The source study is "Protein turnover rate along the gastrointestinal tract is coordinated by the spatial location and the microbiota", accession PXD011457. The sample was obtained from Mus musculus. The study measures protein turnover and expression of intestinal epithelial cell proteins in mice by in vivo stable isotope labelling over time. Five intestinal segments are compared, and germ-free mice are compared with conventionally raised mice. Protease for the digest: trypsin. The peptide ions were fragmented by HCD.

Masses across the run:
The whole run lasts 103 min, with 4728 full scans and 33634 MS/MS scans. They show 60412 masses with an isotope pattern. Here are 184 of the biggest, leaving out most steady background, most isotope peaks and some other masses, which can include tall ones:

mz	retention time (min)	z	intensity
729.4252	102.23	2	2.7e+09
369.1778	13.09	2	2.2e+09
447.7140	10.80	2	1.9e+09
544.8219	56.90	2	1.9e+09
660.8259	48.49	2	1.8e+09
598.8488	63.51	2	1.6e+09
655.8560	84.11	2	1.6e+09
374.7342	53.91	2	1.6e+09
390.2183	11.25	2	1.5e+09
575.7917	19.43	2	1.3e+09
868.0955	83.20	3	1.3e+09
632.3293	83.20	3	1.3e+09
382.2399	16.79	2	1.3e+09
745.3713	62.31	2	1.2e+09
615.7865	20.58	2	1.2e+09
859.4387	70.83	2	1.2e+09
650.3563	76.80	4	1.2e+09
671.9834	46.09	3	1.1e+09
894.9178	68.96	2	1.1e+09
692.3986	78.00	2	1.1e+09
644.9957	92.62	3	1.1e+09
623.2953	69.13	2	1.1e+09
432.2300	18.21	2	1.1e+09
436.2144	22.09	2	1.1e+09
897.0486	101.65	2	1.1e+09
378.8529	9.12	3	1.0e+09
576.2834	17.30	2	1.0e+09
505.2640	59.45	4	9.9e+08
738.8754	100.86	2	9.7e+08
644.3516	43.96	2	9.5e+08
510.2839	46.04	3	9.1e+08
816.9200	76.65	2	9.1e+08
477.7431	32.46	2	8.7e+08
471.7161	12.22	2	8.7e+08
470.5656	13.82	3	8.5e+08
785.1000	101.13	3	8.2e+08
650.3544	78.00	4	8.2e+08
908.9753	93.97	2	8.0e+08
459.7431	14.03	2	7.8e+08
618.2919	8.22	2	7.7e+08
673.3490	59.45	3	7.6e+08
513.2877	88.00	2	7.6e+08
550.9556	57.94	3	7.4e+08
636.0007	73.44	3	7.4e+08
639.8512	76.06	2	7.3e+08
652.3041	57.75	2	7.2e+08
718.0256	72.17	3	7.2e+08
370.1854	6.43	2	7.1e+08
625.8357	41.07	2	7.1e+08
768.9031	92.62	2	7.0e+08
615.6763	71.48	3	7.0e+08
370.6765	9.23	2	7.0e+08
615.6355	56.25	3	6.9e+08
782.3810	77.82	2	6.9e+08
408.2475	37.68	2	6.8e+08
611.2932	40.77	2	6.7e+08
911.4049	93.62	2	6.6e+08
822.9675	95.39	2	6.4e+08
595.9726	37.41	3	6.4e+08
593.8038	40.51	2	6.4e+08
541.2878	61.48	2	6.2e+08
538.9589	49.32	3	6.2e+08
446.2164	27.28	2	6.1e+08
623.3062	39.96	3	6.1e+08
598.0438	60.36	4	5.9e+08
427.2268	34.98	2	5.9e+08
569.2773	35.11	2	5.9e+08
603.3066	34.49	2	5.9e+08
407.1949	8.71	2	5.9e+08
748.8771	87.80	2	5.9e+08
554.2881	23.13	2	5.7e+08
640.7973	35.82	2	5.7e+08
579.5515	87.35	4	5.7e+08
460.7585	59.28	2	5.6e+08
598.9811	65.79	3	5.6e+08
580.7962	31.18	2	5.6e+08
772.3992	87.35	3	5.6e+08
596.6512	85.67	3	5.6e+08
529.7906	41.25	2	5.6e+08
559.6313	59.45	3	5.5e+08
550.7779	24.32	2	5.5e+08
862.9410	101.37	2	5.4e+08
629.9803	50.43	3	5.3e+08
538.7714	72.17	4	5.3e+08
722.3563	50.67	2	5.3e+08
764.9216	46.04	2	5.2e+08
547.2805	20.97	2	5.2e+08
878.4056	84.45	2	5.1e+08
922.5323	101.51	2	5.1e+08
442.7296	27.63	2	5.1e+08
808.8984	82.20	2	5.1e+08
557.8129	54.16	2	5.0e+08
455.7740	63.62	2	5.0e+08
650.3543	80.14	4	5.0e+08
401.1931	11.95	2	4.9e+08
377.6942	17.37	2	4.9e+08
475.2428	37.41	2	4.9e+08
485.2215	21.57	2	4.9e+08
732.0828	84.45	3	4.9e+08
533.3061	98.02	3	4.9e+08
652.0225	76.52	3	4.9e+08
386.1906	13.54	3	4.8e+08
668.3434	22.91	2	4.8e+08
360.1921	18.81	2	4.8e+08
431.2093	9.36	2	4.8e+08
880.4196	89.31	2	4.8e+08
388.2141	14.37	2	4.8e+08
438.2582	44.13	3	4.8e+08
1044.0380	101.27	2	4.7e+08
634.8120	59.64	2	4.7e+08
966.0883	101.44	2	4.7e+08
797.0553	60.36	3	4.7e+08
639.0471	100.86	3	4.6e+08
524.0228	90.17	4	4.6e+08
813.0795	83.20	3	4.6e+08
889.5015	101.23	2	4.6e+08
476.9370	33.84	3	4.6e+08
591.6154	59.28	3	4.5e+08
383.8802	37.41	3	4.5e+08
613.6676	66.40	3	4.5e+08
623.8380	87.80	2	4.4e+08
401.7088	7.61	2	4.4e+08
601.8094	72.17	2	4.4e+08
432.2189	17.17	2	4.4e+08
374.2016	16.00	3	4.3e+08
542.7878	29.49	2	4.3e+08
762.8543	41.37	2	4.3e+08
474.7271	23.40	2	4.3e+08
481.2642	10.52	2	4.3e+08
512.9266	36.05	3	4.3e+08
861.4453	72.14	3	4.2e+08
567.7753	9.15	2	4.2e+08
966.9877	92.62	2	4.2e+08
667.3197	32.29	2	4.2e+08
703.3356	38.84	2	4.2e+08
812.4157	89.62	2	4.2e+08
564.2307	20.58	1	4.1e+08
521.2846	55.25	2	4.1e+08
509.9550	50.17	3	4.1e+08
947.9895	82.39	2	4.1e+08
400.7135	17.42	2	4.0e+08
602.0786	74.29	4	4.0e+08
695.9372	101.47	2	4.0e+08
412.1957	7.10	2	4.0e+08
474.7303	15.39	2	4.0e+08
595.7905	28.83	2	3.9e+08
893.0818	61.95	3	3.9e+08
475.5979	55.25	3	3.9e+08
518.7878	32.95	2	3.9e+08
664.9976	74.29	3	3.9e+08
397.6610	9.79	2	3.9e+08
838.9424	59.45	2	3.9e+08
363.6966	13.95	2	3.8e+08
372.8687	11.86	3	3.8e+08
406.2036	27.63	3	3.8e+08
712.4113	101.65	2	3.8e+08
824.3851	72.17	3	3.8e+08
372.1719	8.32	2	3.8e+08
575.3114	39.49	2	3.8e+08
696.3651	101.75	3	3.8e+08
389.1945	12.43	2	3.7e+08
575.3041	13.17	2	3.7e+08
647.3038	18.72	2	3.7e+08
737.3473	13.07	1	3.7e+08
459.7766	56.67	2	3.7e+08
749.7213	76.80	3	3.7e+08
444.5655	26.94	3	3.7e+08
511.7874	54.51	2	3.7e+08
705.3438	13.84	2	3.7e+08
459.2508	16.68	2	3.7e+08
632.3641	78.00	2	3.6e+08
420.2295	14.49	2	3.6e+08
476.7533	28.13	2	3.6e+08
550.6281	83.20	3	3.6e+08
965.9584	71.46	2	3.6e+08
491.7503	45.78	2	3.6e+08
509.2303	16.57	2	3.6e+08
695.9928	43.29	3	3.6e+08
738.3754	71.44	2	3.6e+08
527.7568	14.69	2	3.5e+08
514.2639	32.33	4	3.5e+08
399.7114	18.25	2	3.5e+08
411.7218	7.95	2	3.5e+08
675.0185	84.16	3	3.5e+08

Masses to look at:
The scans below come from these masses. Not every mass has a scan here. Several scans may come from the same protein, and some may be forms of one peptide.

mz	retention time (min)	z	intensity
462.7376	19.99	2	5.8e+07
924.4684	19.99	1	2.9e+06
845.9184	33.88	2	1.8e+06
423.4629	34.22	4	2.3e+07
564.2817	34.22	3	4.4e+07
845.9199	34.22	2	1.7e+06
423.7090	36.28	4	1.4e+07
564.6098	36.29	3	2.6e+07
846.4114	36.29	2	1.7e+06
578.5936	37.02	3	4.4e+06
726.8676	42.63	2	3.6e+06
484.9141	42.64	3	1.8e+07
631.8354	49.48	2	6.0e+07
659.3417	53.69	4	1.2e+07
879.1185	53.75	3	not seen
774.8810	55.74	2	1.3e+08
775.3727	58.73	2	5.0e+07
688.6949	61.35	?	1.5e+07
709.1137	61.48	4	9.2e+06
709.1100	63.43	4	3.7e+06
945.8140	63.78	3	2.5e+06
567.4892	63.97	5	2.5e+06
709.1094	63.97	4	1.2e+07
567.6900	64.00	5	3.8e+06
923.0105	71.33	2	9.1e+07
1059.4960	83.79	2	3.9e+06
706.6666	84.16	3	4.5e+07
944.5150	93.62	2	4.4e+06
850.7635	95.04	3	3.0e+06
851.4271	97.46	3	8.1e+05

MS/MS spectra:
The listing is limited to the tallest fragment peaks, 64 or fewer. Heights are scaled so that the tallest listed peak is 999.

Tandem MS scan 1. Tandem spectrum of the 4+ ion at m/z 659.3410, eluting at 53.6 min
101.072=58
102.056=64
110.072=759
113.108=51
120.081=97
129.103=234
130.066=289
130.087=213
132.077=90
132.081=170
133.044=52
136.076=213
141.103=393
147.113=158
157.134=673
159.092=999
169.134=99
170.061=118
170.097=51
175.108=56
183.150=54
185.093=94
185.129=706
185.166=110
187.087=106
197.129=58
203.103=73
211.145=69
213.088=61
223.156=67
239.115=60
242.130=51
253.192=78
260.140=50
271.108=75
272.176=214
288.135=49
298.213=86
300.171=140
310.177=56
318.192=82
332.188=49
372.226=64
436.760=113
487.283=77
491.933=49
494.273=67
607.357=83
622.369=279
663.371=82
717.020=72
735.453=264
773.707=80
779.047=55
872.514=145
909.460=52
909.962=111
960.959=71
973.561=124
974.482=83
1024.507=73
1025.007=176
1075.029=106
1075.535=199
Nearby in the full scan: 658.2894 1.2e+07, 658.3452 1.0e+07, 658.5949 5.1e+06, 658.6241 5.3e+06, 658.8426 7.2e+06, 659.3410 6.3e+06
Matches:
1) IAIWTTEC[Carbamidomethyl]ENRDAVTHIGRVYK with an M+2 precursor (prob. 99%)
Protein: Eukaryotic translation initiation factor 4E (Eif4e, P63073)
Peak annotations: 147.113 [y1]; 310.177 [y2]; 622.369 [y5]; 735.453 [y6]; 872.514 [y7]; 436.760 [y7^2+]; 973.561 [y8]; 487.283 [y8^2+]; 909.460 [y15^2+]; 1024.507 [y17^2+]; 1075.029 [y18^2+]; 717.020 [y18^3+]; 779.047 [y19^3+]; 185.129 [b2]; 298.213 [b3]; 129.103 [y1-H2O]; 130.087 [y1-NH3]; 157.134 [a2]; 175.108 [int TT-CO]; 185.093 [int TT-H2O]; 203.103 [int TT]; 239.115 [int TH]; 260.140 [int WT-CO]; 272.176 [int IW-CO]; 288.135 [int WT]; 300.171 [int IW]; 102.056 [immonium E]; 110.072 [immonium H]; 133.044 [immonium C(cam)]; 136.076 [immonium Y]; 159.092 [immonium W]; 909.962 [y15^2+ iso1]; 1025.007 [y17^2+ iso1]; 1075.535 [y18^2+ iso1]

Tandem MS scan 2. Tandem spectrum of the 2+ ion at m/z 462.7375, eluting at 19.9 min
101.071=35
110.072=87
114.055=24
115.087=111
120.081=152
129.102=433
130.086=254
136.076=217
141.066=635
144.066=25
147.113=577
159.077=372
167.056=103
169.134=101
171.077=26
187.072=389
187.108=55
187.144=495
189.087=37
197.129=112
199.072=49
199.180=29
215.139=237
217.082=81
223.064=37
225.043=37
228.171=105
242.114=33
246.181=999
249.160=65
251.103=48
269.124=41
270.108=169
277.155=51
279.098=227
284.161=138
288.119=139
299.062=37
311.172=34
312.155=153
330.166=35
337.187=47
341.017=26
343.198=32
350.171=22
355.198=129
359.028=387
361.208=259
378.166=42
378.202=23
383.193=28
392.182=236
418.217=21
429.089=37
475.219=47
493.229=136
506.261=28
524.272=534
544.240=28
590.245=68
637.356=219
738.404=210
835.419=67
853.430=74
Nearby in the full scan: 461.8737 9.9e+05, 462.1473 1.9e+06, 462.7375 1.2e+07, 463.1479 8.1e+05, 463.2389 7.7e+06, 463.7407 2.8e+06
Matches:
1) ADTLYDVK (prob. 99%)
Protein: Sucrase-isomaltase, intestinal (Sis, F8VQM5)
Peak annotations: 147.113 [y1]; 246.181 [y2]; 361.208 [y3]; 524.272 [y4]; 637.356 [y5]; 738.404 [y6]; 853.430 [y7]; 187.072 [b2]; 288.119 [b3]; 129.102 [y1-H2O]; 130.086 [y1-NH3]; 228.171 [y2-H2O]; 343.198 [y3-H2O]; 506.261 [y4-H2O]; 835.419 [y7-H2O]; 418.217 [y7-H2O^2+]; 270.108 [b3-H2O]; 383.193 [b4-H2O]; 159.077 [a2]; 187.144 [int TL-CO]; 189.087 [int DT-CO]; 197.129 [int TL-H2O]; 199.072 [int DT-H2O]; 215.139 [int TL]; 217.082 [int DT]; 249.160 [int LY-CO]; 251.103 [int YD-CO]; 277.155 [int LY]; 279.098 [int YD]; 312.155 [int DTL-H2O]; 330.166 [int DTL]; 378.166 [int YDV]; 378.202 [int TLY]; 392.182 [int LYD]; 493.229 [int DTLY]; 136.076 [immonium Y]

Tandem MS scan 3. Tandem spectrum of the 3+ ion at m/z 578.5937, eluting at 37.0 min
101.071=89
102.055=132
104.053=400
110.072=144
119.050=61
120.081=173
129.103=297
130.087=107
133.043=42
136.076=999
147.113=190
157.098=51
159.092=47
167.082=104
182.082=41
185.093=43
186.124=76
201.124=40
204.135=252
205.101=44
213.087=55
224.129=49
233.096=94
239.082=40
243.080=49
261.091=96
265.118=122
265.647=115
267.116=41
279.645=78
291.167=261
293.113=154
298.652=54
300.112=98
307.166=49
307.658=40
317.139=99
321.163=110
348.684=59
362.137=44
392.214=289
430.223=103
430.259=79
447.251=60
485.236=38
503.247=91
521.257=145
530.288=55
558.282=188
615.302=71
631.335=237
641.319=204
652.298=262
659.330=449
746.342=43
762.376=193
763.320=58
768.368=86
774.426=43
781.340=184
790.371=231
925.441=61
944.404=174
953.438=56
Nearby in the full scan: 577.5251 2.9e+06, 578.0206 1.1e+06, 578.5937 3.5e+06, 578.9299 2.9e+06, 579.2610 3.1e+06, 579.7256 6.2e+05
Matches:
1) C[Carbamidomethyl]RLQTMYEMETSGK (prob. 99%)
Protein: Mitochondrial ornithine transporter 1 (Slc25a15, Q9WVD5)
Peak annotations: 147.113 [y1]; 204.135 [y2]; 291.167 [y3]; 392.214 [y4]; 521.257 [y5]; 652.298 [y6]; 781.340 [y7]; 944.404 [y8]; 317.139 [b2]; 430.223 [b3]; 558.282 [b4]; 279.645 [b4^2+]; 659.330 [b5]; 790.371 [b6]; 953.438 [b7]; 129.103 [y1-H2O]; 130.087 [y1-NH3]; 186.124 [y2-H2O]; 503.247 [y5-H2O]; 300.112 [b2-NH3]; 641.319 [b5-H2O]; 321.163 [b5-H2O^2+]; 133.043 [a1]; 530.288 [a4]; 631.335 [a5]; 762.376 [a6]; 925.441 [a7]; 205.101 [int TM-CO]; 233.096 [int TM]; 243.080 [int EM-H2O]; 261.091 [int EM]; 265.118 [int YE-CO]; 293.113 [int YE]; 362.137 [int MET]; 101.071 [immonium Q]; 102.055 [immonium E]; 104.053 [immonium M]; 136.076 [immonium Y]

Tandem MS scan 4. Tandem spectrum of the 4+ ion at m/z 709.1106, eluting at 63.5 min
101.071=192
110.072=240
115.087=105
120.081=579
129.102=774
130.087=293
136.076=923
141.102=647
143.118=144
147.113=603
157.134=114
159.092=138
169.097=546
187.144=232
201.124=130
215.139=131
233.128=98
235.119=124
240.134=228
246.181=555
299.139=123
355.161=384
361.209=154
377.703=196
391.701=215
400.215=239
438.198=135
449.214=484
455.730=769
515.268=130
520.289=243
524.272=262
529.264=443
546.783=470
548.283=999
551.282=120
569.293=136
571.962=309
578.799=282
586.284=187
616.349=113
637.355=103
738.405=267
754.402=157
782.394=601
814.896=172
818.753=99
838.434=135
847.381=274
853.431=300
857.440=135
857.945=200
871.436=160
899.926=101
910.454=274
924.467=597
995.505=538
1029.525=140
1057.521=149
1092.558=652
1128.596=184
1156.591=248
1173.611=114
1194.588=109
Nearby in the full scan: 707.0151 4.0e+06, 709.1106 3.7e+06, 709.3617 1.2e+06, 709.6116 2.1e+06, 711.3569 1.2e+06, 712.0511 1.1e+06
Relative to scan 2, this peptide measures about 1908.95 Da heavier. The peaks in common include scan 2's y1, y2, y3, y4, y5, y6 and y7.
Matches:
1) RYEVPHQFVKDGN[Deamidated]GIPAADTLYDVK (prob. 90%)
Protein: Sucrase-isomaltase, intestinal (Sis, F8VQM5)
Peak annotations: 147.113 [y1]; 246.181 [y2]; 361.209 [y3]; 524.272 [y4]; 637.355 [y5]; 738.405 [y6]; 853.431 [y7]; 924.467 [y8]; 995.505 [y9]; 1092.558 [y10]; 546.783 [y10^2+]; 449.214 [b3]; 548.283 [b4]; 782.394 [b6]; 391.701 [b6^2+]; 910.454 [b7]; 455.730 [b7^2+]; 1057.521 [b8]; 529.264 [b8^2+]; 1156.591 [b9]; 578.799 [b9^2+]; 814.896 [b14^2+]; 871.436 [b15^2+]; 129.102 [y1-H2O]; 130.087 [y1-NH3]; 520.289 [a4]; 754.402 [a6]; 1029.525 [a8]; 1128.596 [a9]; 141.102 [int PA-CO]; 169.097 [int PA]; 187.144 [int TL-CO]; 215.139 [int TL]; 235.119 [int PH]; 240.134 [int PAA]; 355.161 [int PAAD]; 569.293 [int PAADTL]; 101.071 [immonium Q]; 110.072 [immonium H]; 120.081 [immonium F]; 136.076 [immonium Y]

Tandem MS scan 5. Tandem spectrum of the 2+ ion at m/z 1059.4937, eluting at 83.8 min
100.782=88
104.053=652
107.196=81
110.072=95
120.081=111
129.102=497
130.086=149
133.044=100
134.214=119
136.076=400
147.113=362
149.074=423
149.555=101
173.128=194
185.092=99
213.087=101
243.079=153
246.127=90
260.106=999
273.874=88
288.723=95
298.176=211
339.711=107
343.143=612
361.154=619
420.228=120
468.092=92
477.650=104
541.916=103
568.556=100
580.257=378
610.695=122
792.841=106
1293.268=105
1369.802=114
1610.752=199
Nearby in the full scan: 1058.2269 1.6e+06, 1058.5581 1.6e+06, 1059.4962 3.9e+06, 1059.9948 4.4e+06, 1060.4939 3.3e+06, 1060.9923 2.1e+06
Matches:
1) MQTFPDLYRGLTDC[Carbamidomethyl]C[Carbamidomethyl]LK (prob. 90%)
Protein: Mitochondrial ornithine transporter 1 (Slc25a15, Q9WVD5)
Peak annotations: 147.113 [y1]; 420.228 [y3]; 580.257 [y4]; 1610.752 [y13]; 260.106 [b2]; 361.154 [b3]; 129.102 [y1-H2O]; 130.086 [y1-NH3]; 243.079 [b2-NH3]; 343.143 [b3-H2O]; 185.092 [int PD-CO]; 213.087 [int PD]; 104.053 [immonium M]; 120.081 [immonium F]; 133.044 [immonium C(cam)]; 136.076 [immonium Y]

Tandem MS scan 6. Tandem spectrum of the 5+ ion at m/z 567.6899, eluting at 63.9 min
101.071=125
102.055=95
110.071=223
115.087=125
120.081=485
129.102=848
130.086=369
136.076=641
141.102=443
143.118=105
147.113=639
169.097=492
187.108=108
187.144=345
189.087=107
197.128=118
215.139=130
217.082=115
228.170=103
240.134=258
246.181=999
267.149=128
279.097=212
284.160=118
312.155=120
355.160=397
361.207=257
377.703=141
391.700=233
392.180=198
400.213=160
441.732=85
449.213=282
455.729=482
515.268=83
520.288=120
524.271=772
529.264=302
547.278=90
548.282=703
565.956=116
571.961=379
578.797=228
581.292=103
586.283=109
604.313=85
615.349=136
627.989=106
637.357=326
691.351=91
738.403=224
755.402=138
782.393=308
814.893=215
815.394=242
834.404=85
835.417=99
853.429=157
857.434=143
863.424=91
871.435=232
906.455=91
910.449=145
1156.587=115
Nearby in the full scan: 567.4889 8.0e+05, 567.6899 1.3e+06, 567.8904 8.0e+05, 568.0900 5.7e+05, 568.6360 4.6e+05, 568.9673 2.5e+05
Matches:
1) RYEVPHQFVKDGN[Deamidated]GIPAADTLYDVK with an M+1 precursor (prob. 90%)
Protein: Sucrase-isomaltase, intestinal (Sis, F8VQM5)
Peak annotations: 147.113 [y1]; 246.181 [y2]; 361.207 [y3]; 524.271 [y4]; 637.357 [y5]; 738.403 [y6]; 853.429 [y7]; 449.213 [b3]; 548.282 [b4]; 782.393 [b6]; 391.700 [b6^2+]; 910.449 [b7]; 455.729 [b7^2+]; 529.264 [b8^2+]; 1156.587 [b9]; 578.797 [b9^2+]; 814.893 [b14^2+]; 871.435 [b15^2+]; 581.292 [b15^3+]; 863.424 [b23^3+]; 129.102 [y1-H2O]; 130.086 [y1-NH3]; 228.170 [y2-H2O]; 835.417 [y7-H2O]; 906.455 [y8-H2O]; 691.351 [b11-H2O^2+]; 520.288 [a4]; 141.102 [int PA-CO]; 169.097 [int PA]; 187.144 [int TL-CO]; 189.087 [int DT-CO]; 197.128 [int VP]; 215.139 [int TL]; 217.082 [int DT]; 240.134 [int PAA]; 279.097 [int YD]; 355.160 [int PAAD]; 392.180 [int YEV]; 101.071 [immonium Q]; 102.055 [immonium E]; 110.071 [immonium H]; 120.081 [immonium F]; 136.076 [immonium Y]; 815.394 [b14^2+ iso1]

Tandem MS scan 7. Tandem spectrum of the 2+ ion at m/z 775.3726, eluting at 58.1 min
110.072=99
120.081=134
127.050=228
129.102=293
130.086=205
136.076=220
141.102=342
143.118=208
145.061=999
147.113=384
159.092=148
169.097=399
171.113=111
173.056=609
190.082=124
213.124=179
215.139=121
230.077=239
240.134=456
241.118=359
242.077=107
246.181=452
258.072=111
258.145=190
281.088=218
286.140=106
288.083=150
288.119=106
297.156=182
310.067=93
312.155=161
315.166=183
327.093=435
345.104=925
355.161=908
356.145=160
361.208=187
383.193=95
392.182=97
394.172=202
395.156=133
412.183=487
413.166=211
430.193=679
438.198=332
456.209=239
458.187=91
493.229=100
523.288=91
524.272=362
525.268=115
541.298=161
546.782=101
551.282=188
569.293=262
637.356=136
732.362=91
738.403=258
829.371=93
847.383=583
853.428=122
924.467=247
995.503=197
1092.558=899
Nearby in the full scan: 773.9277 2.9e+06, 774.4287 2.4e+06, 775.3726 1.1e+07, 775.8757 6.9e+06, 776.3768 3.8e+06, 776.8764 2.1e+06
Compared with scan 4, this peptide measures about 1283.68 Da lighter. The peaks in common include that scan's y4, y5, y6, y7, y8, y9, y10 and y10^2+.
Matches:
1) DGN[Deamidated]GIPAADTLYDVK (prob. 99%)
Protein: Sucrase-isomaltase, intestinal (Sis, F8VQM5)
Peak annotations: 147.113 [y1]; 246.181 [y2]; 361.208 [y3]; 524.272 [y4]; 637.356 [y5]; 738.403 [y6]; 853.428 [y7]; 924.467 [y8]; 995.503 [y9]; 1092.558 [y10]; 546.782 [y10^2+]; 173.056 [b2]; 288.083 [b3]; 345.104 [b4]; 458.187 [b5]; 129.102 [y1-H2O]; 130.086 [y1-NH3]; 327.093 [b4-H2O]; 145.061 [a2]; 430.193 [a5]; 141.102 [int PA-CO]; 143.118 [int GI-CO]; 169.097 [int PA]; 171.113 [int GI]; 215.139 [int TL]; 230.077 [int GN[Deamidated]G]; 240.134 [int PAA]; 286.140 [int N[Deamidated]GI]; 288.119 [int ADT]; 355.161 [int PAAD]; 383.193 [int N[Deamidated]GIP]; 392.182 [int LYD]; 456.209 [int PAADT]; 493.229 [int DTLY]; 569.293 [int PAADTL]; 136.076 [immonium Y]

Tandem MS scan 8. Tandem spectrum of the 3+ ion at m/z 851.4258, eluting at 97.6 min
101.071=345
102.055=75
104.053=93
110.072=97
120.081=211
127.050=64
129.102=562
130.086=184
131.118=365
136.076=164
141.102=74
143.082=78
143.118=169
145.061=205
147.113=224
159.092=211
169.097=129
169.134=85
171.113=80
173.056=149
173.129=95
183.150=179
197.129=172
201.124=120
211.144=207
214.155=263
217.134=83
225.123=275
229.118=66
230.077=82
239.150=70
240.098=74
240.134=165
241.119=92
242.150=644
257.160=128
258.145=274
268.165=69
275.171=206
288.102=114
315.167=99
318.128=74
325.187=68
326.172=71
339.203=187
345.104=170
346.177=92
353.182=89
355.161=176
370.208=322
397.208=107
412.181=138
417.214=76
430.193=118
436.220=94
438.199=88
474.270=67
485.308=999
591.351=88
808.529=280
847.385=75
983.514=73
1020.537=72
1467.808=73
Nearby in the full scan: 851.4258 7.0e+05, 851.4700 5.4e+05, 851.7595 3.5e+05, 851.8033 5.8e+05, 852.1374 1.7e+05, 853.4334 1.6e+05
Matches:
1) DGN[Deamidated]GIPAADTLYDVKVSENPFSIK with an M+1 precursor (prob. 60%)
2) anything else (prob. 40%)
Protein: Sucrase-isomaltase, intestinal (Sis, F8VQM5), if the peptide is right
Peak annotations: 147.113 [y1]; 591.351 [y5]; 1020.537 [y9]; 173.056 [b2]; 345.104 [b4]; 129.102 [y1-H2O]; 130.086 [y1-NH3]; 145.061 [a2]; 102.055 [immonium E]; 120.081 [immonium F]; 136.076 [immonium Y]

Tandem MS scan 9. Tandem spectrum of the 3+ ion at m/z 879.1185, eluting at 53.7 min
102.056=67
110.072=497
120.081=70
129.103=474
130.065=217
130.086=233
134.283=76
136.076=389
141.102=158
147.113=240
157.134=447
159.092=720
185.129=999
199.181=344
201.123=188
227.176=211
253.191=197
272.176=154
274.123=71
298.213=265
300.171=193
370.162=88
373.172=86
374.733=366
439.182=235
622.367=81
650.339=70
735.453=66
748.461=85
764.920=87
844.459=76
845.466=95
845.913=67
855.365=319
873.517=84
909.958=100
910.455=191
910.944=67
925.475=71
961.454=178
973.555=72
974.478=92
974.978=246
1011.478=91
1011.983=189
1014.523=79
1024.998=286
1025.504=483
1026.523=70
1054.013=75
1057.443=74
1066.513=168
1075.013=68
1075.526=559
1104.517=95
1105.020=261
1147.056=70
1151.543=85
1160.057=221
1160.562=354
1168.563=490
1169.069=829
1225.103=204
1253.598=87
Matches:
1) IAIWTTEC[Carbamidomethyl]EN[Deamidated]RDAVTHIGRVYK with an M+2 precursor (prob. 90%)
Protein: Eukaryotic translation initiation factor 4E (Eif4e, P63073)
Peak annotations: 147.113 [y1]; 622.367 [y5]; 735.453 [y6]; 973.555 [y8]; 909.958 [y15^2+]; 974.478 [y16^2+]; 1024.998 [y17^2+]; 1075.526 [y18^2+]; 1168.563 [y19^2+]; 1225.103 [y20^2+]; 185.129 [b2]; 298.213 [b3]; 1104.517 [b9]; 129.103 [y1-H2O]; 130.086 [y1-NH3]; 1066.513 [y18-H2O^2+]; 1160.057 [y19-NH3^2+]; 157.134 [a2]; 201.123 [int VT]; 272.176 [int IW-CO]; 300.171 [int IW]; 102.056 [immonium E]; 110.072 [immonium H]; 136.076 [immonium Y]; 159.092 [immonium W]; 910.455 [y15^2+ iso1]; 974.978 [y16^2+ iso1]; 1025.504 [y17^2+ iso1]; 1160.562 [y19-NH3^2+ iso1]; 1169.069 [y19^2+ iso1]

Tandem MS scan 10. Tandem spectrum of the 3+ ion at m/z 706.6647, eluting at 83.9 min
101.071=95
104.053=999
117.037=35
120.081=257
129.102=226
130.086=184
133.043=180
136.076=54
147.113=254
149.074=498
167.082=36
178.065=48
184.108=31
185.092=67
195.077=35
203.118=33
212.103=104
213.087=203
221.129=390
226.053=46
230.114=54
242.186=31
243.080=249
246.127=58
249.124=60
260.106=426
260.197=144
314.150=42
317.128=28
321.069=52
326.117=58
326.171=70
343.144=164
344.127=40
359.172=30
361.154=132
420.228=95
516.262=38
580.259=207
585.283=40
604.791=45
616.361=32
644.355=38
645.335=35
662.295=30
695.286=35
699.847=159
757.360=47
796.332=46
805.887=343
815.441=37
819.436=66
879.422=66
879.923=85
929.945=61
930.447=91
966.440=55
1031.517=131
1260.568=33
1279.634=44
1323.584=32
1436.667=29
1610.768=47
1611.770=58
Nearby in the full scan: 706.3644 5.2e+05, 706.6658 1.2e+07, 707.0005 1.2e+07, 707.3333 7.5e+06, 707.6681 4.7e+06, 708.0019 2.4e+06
Same neutral mass as scan 5, at another charge and at about the same time. Shared peaks include scan 5's b2, b3, y1, y3, y4 and y13.
Matches:
1) MQTFPDLYRGLTDC[Carbamidomethyl]C[Carbamidomethyl]LK (prob. 99%)
Protein: Mitochondrial ornithine transporter 1 (Slc25a15, Q9WVD5)
Peak annotations: 147.113 [y1]; 260.197 [y2]; 420.228 [y3]; 580.259 [y4]; 695.286 [y5]; 796.332 [y6]; 966.440 [y8]; 699.847 [y11^2+]; 757.360 [y12^2+]; 1610.768 [y13]; 805.887 [y13^2+]; 879.422 [y14^2+]; 929.945 [y15^2+]; 260.106 [b2]; 361.154 [b3]; 129.102 [y1-H2O]; 130.086 [y1-NH3]; 242.186 [y2-H2O]; 243.080 [b2-NH3]; 343.144 [b3-H2O]; 344.127 [b3-NH3]; 185.092 [int PD-CO]; 212.103 [int QT-H2O]; 213.087 [int PD]; 221.129 [int TF-CO]; 230.114 [int QT]; 249.124 [int TF]; 321.069 [int C[Carbamidomethyl]C[Carbamidomethyl]]; 326.171 [int PDL]; 645.335 [int PDLYR]; 101.071 [immonium Q]; 104.053 [immonium M]; 120.081 [immonium F]; 133.043 [immonium C(cam)]; 136.076 [immonium Y]; 879.923 [y14^2+ iso1]; 930.447 [y15^2+ iso1]; 1611.770 [y13 iso1]

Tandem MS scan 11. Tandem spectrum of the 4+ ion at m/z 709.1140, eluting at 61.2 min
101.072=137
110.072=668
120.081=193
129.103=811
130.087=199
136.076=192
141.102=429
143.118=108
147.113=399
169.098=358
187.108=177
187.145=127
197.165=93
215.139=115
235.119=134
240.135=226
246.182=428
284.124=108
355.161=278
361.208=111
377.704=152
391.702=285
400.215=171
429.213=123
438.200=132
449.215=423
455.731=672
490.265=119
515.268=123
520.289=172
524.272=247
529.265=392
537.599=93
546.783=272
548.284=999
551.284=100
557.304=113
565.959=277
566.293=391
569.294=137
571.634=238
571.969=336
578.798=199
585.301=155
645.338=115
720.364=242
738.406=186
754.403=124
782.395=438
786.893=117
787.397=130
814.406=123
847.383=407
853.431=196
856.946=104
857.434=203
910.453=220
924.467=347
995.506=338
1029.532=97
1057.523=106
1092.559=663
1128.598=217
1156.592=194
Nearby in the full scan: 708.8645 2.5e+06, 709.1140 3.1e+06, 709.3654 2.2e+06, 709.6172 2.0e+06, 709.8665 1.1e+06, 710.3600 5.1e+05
Matches:
1) RYEVPHQFVKDGNGIPAADTLYDVK with an M+1 precursor (prob. 98%)
Protein: Sucrase-isomaltase, intestinal (Sis, F8VQM5)
Peak annotations: 147.113 [y1]; 246.182 [y2]; 361.208 [y3]; 524.272 [y4]; 738.406 [y6]; 853.431 [y7]; 924.467 [y8]; 995.506 [y9]; 1092.559 [y10]; 546.783 [y10^2+]; 449.215 [b3]; 548.284 [b4]; 645.338 [b5]; 782.395 [b6]; 391.702 [b6^2+]; 910.453 [b7]; 455.731 [b7^2+]; 1057.523 [b8]; 529.265 [b8^2+]; 1156.592 [b9]; 578.798 [b9^2+]; 814.406 [b14^2+]; 129.103 [y1-H2O]; 130.087 [y1-NH3]; 720.364 [b12-NH3^2+]; 520.289 [a4]; 754.403 [a6]; 1029.532 [a8]; 1128.598 [a9]; 141.102 [int PA-CO]; 169.098 [int PA]; 187.145 [int TL-CO]; 215.139 [int TL]; 235.119 [int PH]; 240.135 [int PAA]; 355.161 [int PAAD]; 490.265 [int FVKD]; 569.294 [int PAADTL]; 101.072 [immonium Q]; 110.072 [immonium H]; 120.081 [immonium F]; 136.076 [immonium Y]

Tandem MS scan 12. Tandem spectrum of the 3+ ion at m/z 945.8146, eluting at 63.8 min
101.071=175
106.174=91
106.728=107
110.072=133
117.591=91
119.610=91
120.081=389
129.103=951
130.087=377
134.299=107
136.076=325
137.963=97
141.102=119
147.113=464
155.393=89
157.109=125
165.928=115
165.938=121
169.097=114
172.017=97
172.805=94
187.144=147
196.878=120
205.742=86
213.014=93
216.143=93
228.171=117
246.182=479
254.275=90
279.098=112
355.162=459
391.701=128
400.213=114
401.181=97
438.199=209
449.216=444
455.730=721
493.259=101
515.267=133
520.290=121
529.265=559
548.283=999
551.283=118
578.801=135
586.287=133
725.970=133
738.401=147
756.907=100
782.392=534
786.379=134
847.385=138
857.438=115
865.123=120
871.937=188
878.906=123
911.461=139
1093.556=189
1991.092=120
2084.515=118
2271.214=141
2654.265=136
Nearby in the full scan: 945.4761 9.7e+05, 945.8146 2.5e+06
Matches:
1) RYEVPHQFVKDGN[Deamidated]GIPAADTLYDVK with an M+2 precursor (prob. 90%)
Protein: Sucrase-isomaltase, intestinal (Sis, F8VQM5)
Peak annotations: 147.113 [y1]; 246.182 [y2]; 738.401 [y6]; 449.216 [b3]; 548.283 [b4]; 782.392 [b6]; 391.701 [b6^2+]; 455.730 [b7^2+]; 529.265 [b8^2+]; 578.801 [b9^2+]; 786.379 [b13^2+]; 129.103 [y1-H2O]; 130.087 [y1-NH3]; 228.171 [y2-H2O]; 911.461 [b16-NH3^2+]; 520.290 [a4]; 141.102 [int PA-CO]; 169.097 [int PA]; 279.098 [int YD]; 355.162 [int PAAD]; 101.071 [immonium Q]; 110.072 [immonium H]; 120.081 [immonium F]; 136.076 [immonium Y]

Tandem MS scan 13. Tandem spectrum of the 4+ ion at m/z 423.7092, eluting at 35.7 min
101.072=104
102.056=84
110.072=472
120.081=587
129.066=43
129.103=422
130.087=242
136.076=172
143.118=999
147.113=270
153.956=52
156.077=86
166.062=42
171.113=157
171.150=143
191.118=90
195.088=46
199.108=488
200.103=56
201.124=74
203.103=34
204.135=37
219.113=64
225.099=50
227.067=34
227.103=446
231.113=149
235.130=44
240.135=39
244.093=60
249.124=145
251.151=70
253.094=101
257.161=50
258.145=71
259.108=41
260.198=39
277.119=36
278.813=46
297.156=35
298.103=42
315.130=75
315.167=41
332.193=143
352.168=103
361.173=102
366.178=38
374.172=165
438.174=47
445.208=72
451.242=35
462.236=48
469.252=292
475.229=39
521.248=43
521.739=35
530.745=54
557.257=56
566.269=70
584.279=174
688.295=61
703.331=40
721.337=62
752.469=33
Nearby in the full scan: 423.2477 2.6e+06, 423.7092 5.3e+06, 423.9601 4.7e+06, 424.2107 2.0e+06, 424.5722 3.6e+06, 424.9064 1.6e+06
Matches:
1) GLPEFAQDLHN[Deamidated]HGQK (prob. 99%)
Protein: Sucrase-isomaltase, intestinal (Sis, F8VQM5)
Peak annotations: 147.113 [y1]; 332.193 [y3]; 469.252 [y4]; 235.130 [y4^2+]; 584.279 [y5]; 721.337 [y6]; 361.173 [y6^2+]; 278.813 [y7^3+]; 475.229 [y8^2+]; 171.113 [b2]; 129.103 [y1-H2O]; 130.087 [y1-NH3]; 257.161 [y2-H2O]; 258.145 [y2-NH3]; 315.167 [y3-NH3]; 451.242 [y4-H2O]; 530.745 [y9-NH3^2+]; 566.269 [y10-NH3^2+]; 143.118 [a2]; 191.118 [int FA-CO]; 195.088 [int HG]; 199.108 [int PE-CO]; 200.103 [int AQ]; 219.113 [int FA]; 225.099 [int HN[Deamidated]-CO]; 227.103 [int PE]; 244.093 [int QD]; 249.124 [int EF-CO]; 251.151 [int LH]; 253.094 [int HN[Deamidated]]; 259.108 [int EF-H2O]; 277.119 [int EF]; 315.130 [int AQD]; 366.178 [int DLH]; 374.172 [int PEF]; 438.174 [int N[Deamidated]HGQ]; 445.208 [int PEFA]; 688.295 [int PEFAQD]; 101.072 [immonium Q]; 102.056 [immonium E]; 110.072 [immonium H]; 120.081 [immonium F]

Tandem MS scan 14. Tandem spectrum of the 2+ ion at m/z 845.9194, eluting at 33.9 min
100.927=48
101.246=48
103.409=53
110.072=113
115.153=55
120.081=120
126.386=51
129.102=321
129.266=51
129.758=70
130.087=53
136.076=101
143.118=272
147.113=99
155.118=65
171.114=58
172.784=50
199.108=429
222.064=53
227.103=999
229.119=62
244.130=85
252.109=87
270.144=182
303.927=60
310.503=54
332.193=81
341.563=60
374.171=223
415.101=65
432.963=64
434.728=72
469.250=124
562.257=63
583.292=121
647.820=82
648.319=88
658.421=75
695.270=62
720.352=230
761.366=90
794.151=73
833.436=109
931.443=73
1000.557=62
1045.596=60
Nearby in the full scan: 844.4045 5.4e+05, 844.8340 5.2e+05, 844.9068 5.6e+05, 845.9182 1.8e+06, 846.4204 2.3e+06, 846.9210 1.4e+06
Relative to scan 13, this peptide measures about 0.98 Da lighter. Shared peaks include that scan's b2, y1, y3 and y4. Moved by the same mass: that scan's y5 to 583.292, y6 to 720.352.
Matches:
1) GLPEFAQDLHNHGQK (prob. 99%)
Protein: Sucrase-isomaltase, intestinal (Sis, F8VQM5)
Peak annotations: 147.113 [y1]; 332.193 [y3]; 469.250 [y4]; 583.292 [y5]; 720.352 [y6]; 833.436 [y7]; 647.820 [y11^2+]; 171.114 [b2]; 129.102 [y1-H2O]; 130.087 [y1-NH3]; 931.443 [y8-NH3]; 143.118 [a2]; 374.171 [int PEF]; 110.072 [immonium H]; 120.081 [immonium F]; 648.319 [y11^2+ iso1]

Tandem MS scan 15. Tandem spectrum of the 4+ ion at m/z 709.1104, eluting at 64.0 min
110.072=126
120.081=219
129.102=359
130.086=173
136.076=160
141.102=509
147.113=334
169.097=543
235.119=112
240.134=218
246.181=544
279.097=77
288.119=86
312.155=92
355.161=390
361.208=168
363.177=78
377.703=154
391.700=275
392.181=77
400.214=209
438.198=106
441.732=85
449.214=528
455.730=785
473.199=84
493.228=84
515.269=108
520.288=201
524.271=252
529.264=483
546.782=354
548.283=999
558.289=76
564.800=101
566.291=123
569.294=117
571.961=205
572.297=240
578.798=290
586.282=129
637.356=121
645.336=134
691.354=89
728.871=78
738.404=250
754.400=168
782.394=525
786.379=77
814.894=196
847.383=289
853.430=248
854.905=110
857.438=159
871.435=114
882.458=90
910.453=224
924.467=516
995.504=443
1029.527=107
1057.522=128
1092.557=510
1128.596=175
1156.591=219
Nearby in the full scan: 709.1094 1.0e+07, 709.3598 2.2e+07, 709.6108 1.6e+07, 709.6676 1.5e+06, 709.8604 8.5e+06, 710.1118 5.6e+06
The same precursor as scan 4. Recurring here: that scan's y4, y5, y6, y7, y8, y9, y10 and y10^2+.
Matches:
1) RYEVPHQFVKDGN[Deamidated]GIPAADTLYDVK (prob. 95%)
Protein: Sucrase-isomaltase, intestinal (Sis, F8VQM5)
Peak annotations: 147.113 [y1]; 246.181 [y2]; 361.208 [y3]; 524.271 [y4]; 637.356 [y5]; 738.404 [y6]; 853.430 [y7]; 924.467 [y8]; 995.504 [y9]; 1092.557 [y10]; 546.782 [y10^2+]; 449.214 [b3]; 548.283 [b4]; 645.336 [b5]; 782.394 [b6]; 391.700 [b6^2+]; 910.453 [b7]; 455.730 [b7^2+]; 1057.522 [b8]; 529.264 [b8^2+]; 1156.591 [b9]; 578.798 [b9^2+]; 728.871 [b12^2+]; 786.379 [b13^2+]; 814.894 [b14^2+]; 871.435 [b15^2+]; 129.102 [y1-H2O]; 130.086 [y1-NH3]; 691.354 [b11-H2O^2+]; 520.288 [a4]; 754.400 [a6]; 882.458 [a7]; 1029.527 [a8]; 1128.596 [a9]; 141.102 [int PA-CO]; 169.097 [int PA]; 235.119 [int PH]; 240.134 [int PAA]; 279.097 [int YD]; 288.119 [int ADT]; 355.161 [int PAAD]; 363.177 [int PHQ]; 392.181 [int YEV]; 493.228 [int DTLY]; 569.294 [int PAADTL]; 110.072 [immonium H]; 120.081 [immonium F]; 136.076 [immonium Y]

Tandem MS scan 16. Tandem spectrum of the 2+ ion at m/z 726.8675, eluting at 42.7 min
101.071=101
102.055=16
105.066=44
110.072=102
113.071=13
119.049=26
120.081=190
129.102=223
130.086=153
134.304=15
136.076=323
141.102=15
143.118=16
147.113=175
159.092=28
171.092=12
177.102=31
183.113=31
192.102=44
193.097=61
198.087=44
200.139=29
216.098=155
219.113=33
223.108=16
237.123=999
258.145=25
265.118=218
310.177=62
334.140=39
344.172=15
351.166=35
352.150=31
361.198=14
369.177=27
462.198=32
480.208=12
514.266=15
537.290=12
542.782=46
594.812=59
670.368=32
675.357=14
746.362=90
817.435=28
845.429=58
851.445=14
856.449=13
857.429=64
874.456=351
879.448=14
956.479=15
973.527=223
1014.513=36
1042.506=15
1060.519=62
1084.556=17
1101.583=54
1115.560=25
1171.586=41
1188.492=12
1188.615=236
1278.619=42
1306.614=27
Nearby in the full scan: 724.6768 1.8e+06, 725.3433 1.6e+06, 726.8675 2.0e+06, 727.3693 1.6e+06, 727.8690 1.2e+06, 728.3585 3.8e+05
Matches:
1) TYSQVGFRGFYK (prob. 99%)
Protein: Mitochondrial ornithine transporter 1 (Slc25a15, Q9WVD5)
Peak annotations: 147.113 [y1]; 310.177 [y2]; 514.266 [y4]; 670.368 [y5]; 817.435 [y6]; 874.456 [y7]; 973.527 [y8]; 1101.583 [y9]; 1188.615 [y10]; 594.812 [y10^2+]; 265.118 [b2]; 352.150 [b3]; 480.208 [b4]; 1306.614 [b11]; 129.102 [y1-H2O]; 130.086 [y1-NH3]; 857.429 [y7-NH3]; 1084.556 [y9-NH3]; 542.782 [y9-NH3^2+]; 1171.586 [y10-NH3]; 334.140 [b3-H2O]; 462.198 [b4-H2O]; 237.123 [a2]; 1278.619 [a11]; 198.087 [int SQ-H2O]; 216.098 [int SQ]; 361.198 [int GFR]; 101.071 [immonium Q]; 120.081 [immonium F]; 136.076 [immonium Y]

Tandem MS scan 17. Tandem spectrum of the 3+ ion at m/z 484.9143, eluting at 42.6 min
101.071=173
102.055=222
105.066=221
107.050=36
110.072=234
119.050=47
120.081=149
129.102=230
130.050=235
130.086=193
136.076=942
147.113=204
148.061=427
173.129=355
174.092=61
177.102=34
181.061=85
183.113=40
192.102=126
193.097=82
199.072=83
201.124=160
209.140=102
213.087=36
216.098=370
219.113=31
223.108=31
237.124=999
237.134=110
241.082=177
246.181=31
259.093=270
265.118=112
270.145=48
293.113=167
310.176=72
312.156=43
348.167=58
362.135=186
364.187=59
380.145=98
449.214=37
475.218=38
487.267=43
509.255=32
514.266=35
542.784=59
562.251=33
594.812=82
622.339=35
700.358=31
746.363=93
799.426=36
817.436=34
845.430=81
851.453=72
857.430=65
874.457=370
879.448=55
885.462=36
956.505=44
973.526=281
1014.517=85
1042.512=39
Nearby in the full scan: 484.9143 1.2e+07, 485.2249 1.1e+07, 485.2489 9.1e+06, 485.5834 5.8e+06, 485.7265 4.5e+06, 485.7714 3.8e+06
The same neutral mass as scan 16, at another charge and at about the same time. Recurring here: that scan's b2, y1, y2, y4, y6, y7, y8 and y10^2+.
Matches:
1) TYSQVGFRGFYK (prob. 99%)
Protein: Mitochondrial ornithine transporter 1 (Slc25a15, Q9WVD5)
Peak annotations: 147.113 [y1]; 310.176 [y2]; 514.266 [y4]; 817.436 [y6]; 874.457 [y7]; 973.526 [y8]; 487.267 [y8^2+]; 594.812 [y10^2+]; 265.118 [b2]; 129.102 [y1-H2O]; 130.086 [y1-NH3]; 857.430 [y7-NH3]; 956.505 [y8-NH3]; 542.784 [y9-NH3^2+]; 562.251 [b5-NH3]; 237.124 [a2]; 216.098 [int SQ]; 101.071 [immonium Q]; 120.081 [immonium F]; 136.076 [immonium Y]

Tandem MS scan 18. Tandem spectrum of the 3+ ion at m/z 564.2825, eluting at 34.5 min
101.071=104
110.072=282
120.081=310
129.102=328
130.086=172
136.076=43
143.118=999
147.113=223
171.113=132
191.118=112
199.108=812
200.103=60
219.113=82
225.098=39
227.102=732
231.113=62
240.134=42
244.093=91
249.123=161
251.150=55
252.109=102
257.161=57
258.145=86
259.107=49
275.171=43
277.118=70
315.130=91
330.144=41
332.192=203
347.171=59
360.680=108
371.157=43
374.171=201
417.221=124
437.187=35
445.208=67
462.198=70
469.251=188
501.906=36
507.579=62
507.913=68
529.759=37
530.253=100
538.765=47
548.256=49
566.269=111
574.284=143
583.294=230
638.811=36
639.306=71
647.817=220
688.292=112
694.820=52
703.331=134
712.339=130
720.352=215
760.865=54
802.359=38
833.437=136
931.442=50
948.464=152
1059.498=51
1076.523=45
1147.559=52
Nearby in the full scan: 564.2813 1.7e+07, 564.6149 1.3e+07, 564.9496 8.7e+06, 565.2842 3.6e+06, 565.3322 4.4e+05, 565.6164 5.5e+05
The same neutral mass as scan 14, in a different charge state. The peaks in common include that scan's b2, y1, y3, y4, y5, y6, y7 and y11^2+.
Matches:
1) GLPEFAQDLHNHGQK (prob. 99%)
Protein: Sucrase-isomaltase, intestinal (Sis, F8VQM5)
Peak annotations: 147.113 [y1]; 275.171 [y2]; 332.192 [y3]; 469.251 [y4]; 583.294 [y5]; 720.352 [y6]; 360.680 [y6^2+]; 833.437 [y7]; 417.221 [y7^2+]; 948.464 [y8]; 1076.523 [y9]; 538.765 [y9^2+]; 1147.559 [y10]; 574.284 [y10^2+]; 647.817 [y11^2+]; 712.339 [y12^2+]; 760.865 [y13^2+]; 507.579 [y13^3+]; 171.113 [b2]; 129.102 [y1-H2O]; 130.086 [y1-NH3]; 257.161 [y2-H2O]; 258.145 [y2-NH3]; 566.269 [y5-NH3]; 703.331 [y6-NH3]; 931.442 [y8-NH3]; 1059.498 [y9-NH3]; 529.759 [y9-H2O^2+]; 530.253 [y9-NH3^2+]; 638.811 [y11-H2O^2+]; 639.306 [y11-NH3^2+]; 143.118 [a2]; 191.118 [int FA-CO]; 199.108 [int PE-CO]; 200.103 [int AQ]; 219.113 [int FA]; 227.102 [int PE]; 244.093 [int QD]; 249.123 [int EF-CO]; 251.150 [int LH]; 252.109 [int HN]; 259.107 [int EF-H2O]; 277.118 [int EF]; 315.130 [int AQD]; 347.171 [int FAQ]; 374.171 [int PEF]; 437.187 [int NHGQ]; 445.208 [int PEFA]; 462.198 [int FAQD]; 688.292 [int PEFAQD]; 101.071 [immonium Q]; 110.072 [immonium H]; 120.081 [immonium F]; 507.913 [y13^3+ iso1]

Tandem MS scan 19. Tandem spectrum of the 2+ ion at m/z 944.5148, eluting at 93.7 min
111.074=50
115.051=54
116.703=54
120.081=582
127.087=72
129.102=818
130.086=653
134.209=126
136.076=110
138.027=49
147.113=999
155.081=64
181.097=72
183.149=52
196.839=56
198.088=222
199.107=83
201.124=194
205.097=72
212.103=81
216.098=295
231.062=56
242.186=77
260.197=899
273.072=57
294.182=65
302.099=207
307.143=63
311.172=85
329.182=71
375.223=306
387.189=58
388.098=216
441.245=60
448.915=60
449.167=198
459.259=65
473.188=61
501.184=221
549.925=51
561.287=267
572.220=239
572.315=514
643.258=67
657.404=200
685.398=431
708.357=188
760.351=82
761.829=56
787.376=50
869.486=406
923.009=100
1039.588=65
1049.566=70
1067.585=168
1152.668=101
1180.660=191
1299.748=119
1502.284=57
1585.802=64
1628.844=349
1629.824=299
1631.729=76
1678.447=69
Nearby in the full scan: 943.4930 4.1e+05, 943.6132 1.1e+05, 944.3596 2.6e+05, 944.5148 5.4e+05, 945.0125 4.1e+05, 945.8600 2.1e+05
Matches:
1) [Carbamyl]-ATLSRIPSPTLFGEDIK (prob. 85%)
2) anything else (prob. 15%)
Protein: Sucrase-isomaltase, intestinal (Sis, F8VQM5)
Peak annotations: 147.113 [y1]; 260.197 [y2]; 375.223 [y3]; 561.287 [y5]; 708.357 [y6]; 115.051 [b1]; 216.098 [b2]; 329.182 [b3]; 572.315 [b5]; 685.398 [b6]; 869.486 [b8]; 1067.585 [b10]; 1180.660 [b11]; 1628.844 [b15]; 129.102 [y1-H2O]; 130.086 [y1-NH3]; 242.186 [y2-H2O]; 198.088 [b2-H2O]; 311.172 [b3-H2O]; 1049.566 [b10-H2O]; 657.404 [a6]; 1039.588 [a10]; 1152.668 [a11]; 181.097 [int PT-H2O]; 199.107 [int PT]; 201.124 [int LS]; 205.097 [int FG]; 302.099 [int GED]; 449.167 [int FGED]; 459.259 [int PTLF]; 120.081 [immonium F]

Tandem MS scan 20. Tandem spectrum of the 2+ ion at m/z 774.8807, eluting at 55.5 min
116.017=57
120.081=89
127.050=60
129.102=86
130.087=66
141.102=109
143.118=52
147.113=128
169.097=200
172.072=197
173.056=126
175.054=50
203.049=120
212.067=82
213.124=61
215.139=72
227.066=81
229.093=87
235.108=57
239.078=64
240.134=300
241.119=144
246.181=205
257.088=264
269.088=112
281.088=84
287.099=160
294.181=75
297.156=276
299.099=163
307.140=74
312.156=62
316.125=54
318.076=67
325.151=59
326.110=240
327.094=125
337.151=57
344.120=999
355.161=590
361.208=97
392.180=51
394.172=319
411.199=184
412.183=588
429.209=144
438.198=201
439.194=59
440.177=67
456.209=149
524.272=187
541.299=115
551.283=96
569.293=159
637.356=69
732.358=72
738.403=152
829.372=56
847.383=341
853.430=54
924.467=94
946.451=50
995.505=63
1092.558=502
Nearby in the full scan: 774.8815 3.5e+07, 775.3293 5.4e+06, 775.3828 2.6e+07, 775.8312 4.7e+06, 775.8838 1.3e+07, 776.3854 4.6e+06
Against scan 7, the neutral mass is about 0.98 Da lighter. Recurring here: scan 7's y3, y4, y5, y6, y7, y8, y9 and y10. Moved by the same mass: scan 7's b3 to 287.099, b4 to 344.120.
Matches:
1) DGNGIPAADTLYDVK (prob. 99%)
Protein: Sucrase-isomaltase, intestinal (Sis, F8VQM5)
Peak annotations: 147.113 [y1]; 246.181 [y2]; 361.208 [y3]; 524.272 [y4]; 637.356 [y5]; 738.403 [y6]; 853.430 [y7]; 924.467 [y8]; 995.505 [y9]; 1092.558 [y10]; 173.056 [b2]; 287.099 [b3]; 344.120 [b4]; 129.102 [y1-H2O]; 130.087 [y1-NH3]; 269.088 [b3-H2O]; 326.110 [b4-H2O]; 327.094 [b4-NH3]; 439.194 [b5-H2O]; 440.177 [b5-NH3]; 316.125 [a4]; 229.093 [int GNG]; 240.134 [int PAA]; 355.161 [int PAAD]; 392.180 [int LYD]; 456.209 [int PAADT]; 569.293 [int PAADTL]

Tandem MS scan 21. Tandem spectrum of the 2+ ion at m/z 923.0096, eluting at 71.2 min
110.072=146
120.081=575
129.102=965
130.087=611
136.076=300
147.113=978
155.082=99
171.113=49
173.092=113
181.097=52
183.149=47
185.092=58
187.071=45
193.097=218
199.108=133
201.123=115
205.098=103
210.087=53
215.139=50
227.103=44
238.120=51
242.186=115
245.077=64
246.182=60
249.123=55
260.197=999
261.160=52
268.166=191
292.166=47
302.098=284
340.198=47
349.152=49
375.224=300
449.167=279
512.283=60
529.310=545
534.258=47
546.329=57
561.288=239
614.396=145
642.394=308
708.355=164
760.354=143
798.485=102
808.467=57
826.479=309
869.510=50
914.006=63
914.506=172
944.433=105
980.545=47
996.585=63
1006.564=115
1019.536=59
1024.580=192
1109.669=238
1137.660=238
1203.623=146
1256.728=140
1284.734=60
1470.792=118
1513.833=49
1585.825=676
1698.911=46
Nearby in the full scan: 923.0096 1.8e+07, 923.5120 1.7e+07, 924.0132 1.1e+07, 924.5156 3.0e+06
Relative to scan 19, the neutral mass is about 43.01 Da lighter. The peaks in common include scan 19's y1, y2, y3, y5 and y6. Moved by the same mass: that scan's b2 to 173.092, b5 to 529.310, b6 to 642.394, b8 to 826.479, b10 to 1024.580.
Matches:
1) ATLSRIPSPTLFGEDIK (prob. 99%)
Protein: Sucrase-isomaltase, intestinal (Sis, F8VQM5)
Peak annotations: 147.113 [y1]; 260.197 [y2]; 375.224 [y3]; 561.288 [y5]; 708.355 [y6]; 1019.536 [y9]; 1203.623 [y11]; 173.092 [b2]; 529.310 [b5]; 642.394 [b6]; 826.479 [b8]; 1024.580 [b10]; 1137.660 [b11]; 1284.734 [b12]; 1470.792 [b14]; 1585.825 [b15]; 1698.911 [b16]; 129.102 [y1-H2O]; 130.087 [y1-NH3]; 242.186 [y2-H2O]; 155.082 [b2-H2O]; 268.166 [b3-H2O]; 512.283 [b5-NH3]; 808.467 [b8-H2O]; 1006.564 [b10-H2O]; 614.396 [a6]; 798.485 [a8]; 996.585 [a10]; 1109.669 [a11]; 914.006 [precursor-H2O^2+]; 171.113 [int PT-CO]; 181.097 [int PT-H2O]; 185.092 [int PS]; 187.071 [int GE]; 199.108 [int PT]; 201.123 [int LS]; 205.098 [int FG]; 215.139 [int TL]; 245.077 [int ED]; 261.160 [int LF]; 302.098 [int GED]; 449.167 [int FGED]; 120.081 [immonium F]

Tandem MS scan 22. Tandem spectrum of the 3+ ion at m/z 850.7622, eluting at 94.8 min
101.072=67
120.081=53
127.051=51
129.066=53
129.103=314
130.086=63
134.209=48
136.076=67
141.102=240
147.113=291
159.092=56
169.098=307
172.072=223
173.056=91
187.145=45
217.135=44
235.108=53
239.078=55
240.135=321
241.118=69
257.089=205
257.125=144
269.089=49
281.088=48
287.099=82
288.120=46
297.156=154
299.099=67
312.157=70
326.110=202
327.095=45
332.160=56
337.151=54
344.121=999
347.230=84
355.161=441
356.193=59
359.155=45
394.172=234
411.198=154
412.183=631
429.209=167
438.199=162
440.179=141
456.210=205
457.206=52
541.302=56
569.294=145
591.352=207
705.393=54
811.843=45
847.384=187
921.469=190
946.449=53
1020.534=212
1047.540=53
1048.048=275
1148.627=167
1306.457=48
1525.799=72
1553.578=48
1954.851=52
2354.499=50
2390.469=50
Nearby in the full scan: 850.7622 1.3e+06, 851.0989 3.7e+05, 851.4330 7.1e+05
Compared with scan 20, this peptide measures about 1001.52 Da heavier. Recurring here: that scan's b2, b3, b4 and y1. Moved by the same mass: that scan's y4 to 1525.799 (y13 here).
Matches:
1) DGNGIPAADTLYDVKVSENPFSIK (prob. 99%)
Protein: Sucrase-isomaltase, intestinal (Sis, F8VQM5)
Peak annotations: 147.113 [y1]; 347.230 [y3]; 591.352 [y5]; 705.393 [y6]; 921.469 [y8]; 1020.534 [y9]; 1148.627 [y10]; 1525.799 [y13]; 1047.540 [y19^2+]; 173.056 [b2]; 287.099 [b3]; 344.121 [b4]; 457.206 [b5]; 129.103 [y1-H2O]; 130.086 [y1-NH3]; 269.089 [b3-H2O]; 326.110 [b4-H2O]; 327.095 [b4-NH3]; 440.179 [b5-NH3]; 429.209 [a5]; 240.135 [int PAA]; 288.120 [int ADT]; 332.160 [int PFS]; 355.161 [int PAAD]; 359.155 [int AADT]; 456.210 [int PAADT]; 569.294 [int PAADTL]; 120.081 [immonium F]; 136.076 [immonium Y]

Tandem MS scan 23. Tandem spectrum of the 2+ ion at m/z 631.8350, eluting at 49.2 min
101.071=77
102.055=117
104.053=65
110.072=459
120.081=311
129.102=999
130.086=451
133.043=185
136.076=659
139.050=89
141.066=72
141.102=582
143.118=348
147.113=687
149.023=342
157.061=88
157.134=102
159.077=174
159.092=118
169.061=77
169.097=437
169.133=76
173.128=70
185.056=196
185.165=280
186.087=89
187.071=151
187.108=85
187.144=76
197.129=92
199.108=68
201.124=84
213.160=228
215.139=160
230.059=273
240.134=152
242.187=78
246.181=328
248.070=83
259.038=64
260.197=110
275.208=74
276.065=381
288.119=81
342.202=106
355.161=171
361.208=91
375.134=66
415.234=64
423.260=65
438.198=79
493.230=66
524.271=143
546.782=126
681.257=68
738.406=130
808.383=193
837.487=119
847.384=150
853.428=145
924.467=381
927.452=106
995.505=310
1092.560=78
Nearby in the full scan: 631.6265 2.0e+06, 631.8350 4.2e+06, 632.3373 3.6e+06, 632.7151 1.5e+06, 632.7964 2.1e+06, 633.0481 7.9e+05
Compared with scan 20, the neutral mass is about 286.09 Da lighter. Shared peaks include that scan's y2, y3, y4, y6, y7, y8, y9 and y10.
Matches:
1) GIPAADTLYDVK (prob. 99%)
Protein: Sucrase-isomaltase, intestinal (Sis, F8VQM5)
Peak annotations: 147.113 [y1]; 246.181 [y2]; 361.208 [y3]; 524.271 [y4]; 738.406 [y6]; 853.428 [y7]; 924.467 [y8]; 995.505 [y9]; 1092.560 [y10]; 546.782 [y10^2+]; 129.102 [y1-H2O]; 130.086 [y1-NH3]; 143.118 [a2]; 240.134 [int PAA]; 288.119 [int ADT]; 355.161 [int PAAD]; 493.230 [int DTLY]; 136.076 [immonium Y]

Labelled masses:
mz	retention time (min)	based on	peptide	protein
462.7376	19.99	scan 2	ADTLYDVK	Sis
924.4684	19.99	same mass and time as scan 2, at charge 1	ADTLYDVK	Sis
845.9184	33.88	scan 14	GLPEFAQDLHNHGQK	Sis
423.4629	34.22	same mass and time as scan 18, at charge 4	GLPEFAQDLHNHGQK	Sis
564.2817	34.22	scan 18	GLPEFAQDLHNHGQK	Sis
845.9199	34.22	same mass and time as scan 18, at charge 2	GLPEFAQDLHNHGQK	Sis
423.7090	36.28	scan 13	GLPEFAQDLHN[Deamidated]HGQK	Sis
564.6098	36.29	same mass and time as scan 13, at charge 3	GLPEFAQDLHN[Deamidated]HGQK	Sis
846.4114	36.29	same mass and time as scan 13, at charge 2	GLPEFAQDLHN[Deamidated]HGQK	Sis
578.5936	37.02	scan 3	C[Carbamidomethyl]RLQTMYEMETSGK	Slc25a15
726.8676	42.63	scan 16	TYSQVGFRGFYK	Slc25a15
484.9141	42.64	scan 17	TYSQVGFRGFYK	Slc25a15
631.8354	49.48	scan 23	GIPAADTLYDVK	Sis
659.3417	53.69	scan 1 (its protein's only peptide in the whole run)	IAIWTTEC[Carbamidomethyl]ENRDAVTHIGRVYK with an M+2 precursor	Eif4e (rests on one peptide)
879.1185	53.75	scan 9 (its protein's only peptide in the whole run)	IAIWTTEC[Carbamidomethyl]EN[Deamidated]RDAVTHIGRVYK with an M+2 precursor	Eif4e (rests on one peptide)
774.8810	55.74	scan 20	DGNGIPAADTLYDVK	Sis
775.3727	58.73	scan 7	DGN[Deamidated]GIPAADTLYDVK	Sis
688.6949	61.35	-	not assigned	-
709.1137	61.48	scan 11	RYEVPHQFVKDGNGIPAADTLYDVK with an M+1 precursor	Sis
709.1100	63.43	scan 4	RYEVPHQFVKDGN[Deamidated]GIPAADTLYDVK	Sis
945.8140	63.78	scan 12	RYEVPHQFVKDGN[Deamidated]GIPAADTLYDVK with an M+2 precursor	Sis
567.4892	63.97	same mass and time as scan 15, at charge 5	RYEVPHQFVKDGN[Deamidated]GIPAADTLYDVK	Sis
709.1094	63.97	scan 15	RYEVPHQFVKDGN[Deamidated]GIPAADTLYDVK	Sis
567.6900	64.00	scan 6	RYEVPHQFVKDGN[Deamidated]GIPAADTLYDVK with an M+1 precursor	Sis
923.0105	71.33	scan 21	ATLSRIPSPTLFGEDIK	Sis
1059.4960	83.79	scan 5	MQTFPDLYRGLTDC[Carbamidomethyl]C[Carbamidomethyl]LK	Slc25a15
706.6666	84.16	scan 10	MQTFPDLYRGLTDC[Carbamidomethyl]C[Carbamidomethyl]LK	Slc25a15
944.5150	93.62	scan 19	[Carbamyl]-ATLSRIPSPTLFGEDIK	Sis
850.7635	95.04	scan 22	DGNGIPAADTLYDVKVSENPFSIK	Sis
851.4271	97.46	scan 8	DGN[Deamidated]GIPAADTLYDVKVSENPFSIK with an M+1 precursor (uncertain)	Sis, if the peptide is right

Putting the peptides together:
- Scans 2, 4, 6, 7, 11, 12, 13, 14, 15, 18, 19, 20, 21, 22 and 23: 7 peptides of Sucrase-isomaltase, intestinal (Sis, F8VQM5). These scans cover residues 118-134, 159-192 and 397-411 of its 1818 residues. Scan 8 may belong here too.
- Scans 3, 5, 10, 16 and 17: 3 peptides of Mitochondrial ornithine transporter 1 (Slc25a15, Q9WVD5). These scans cover residues 37-65 and 132-145 of its 301 residues.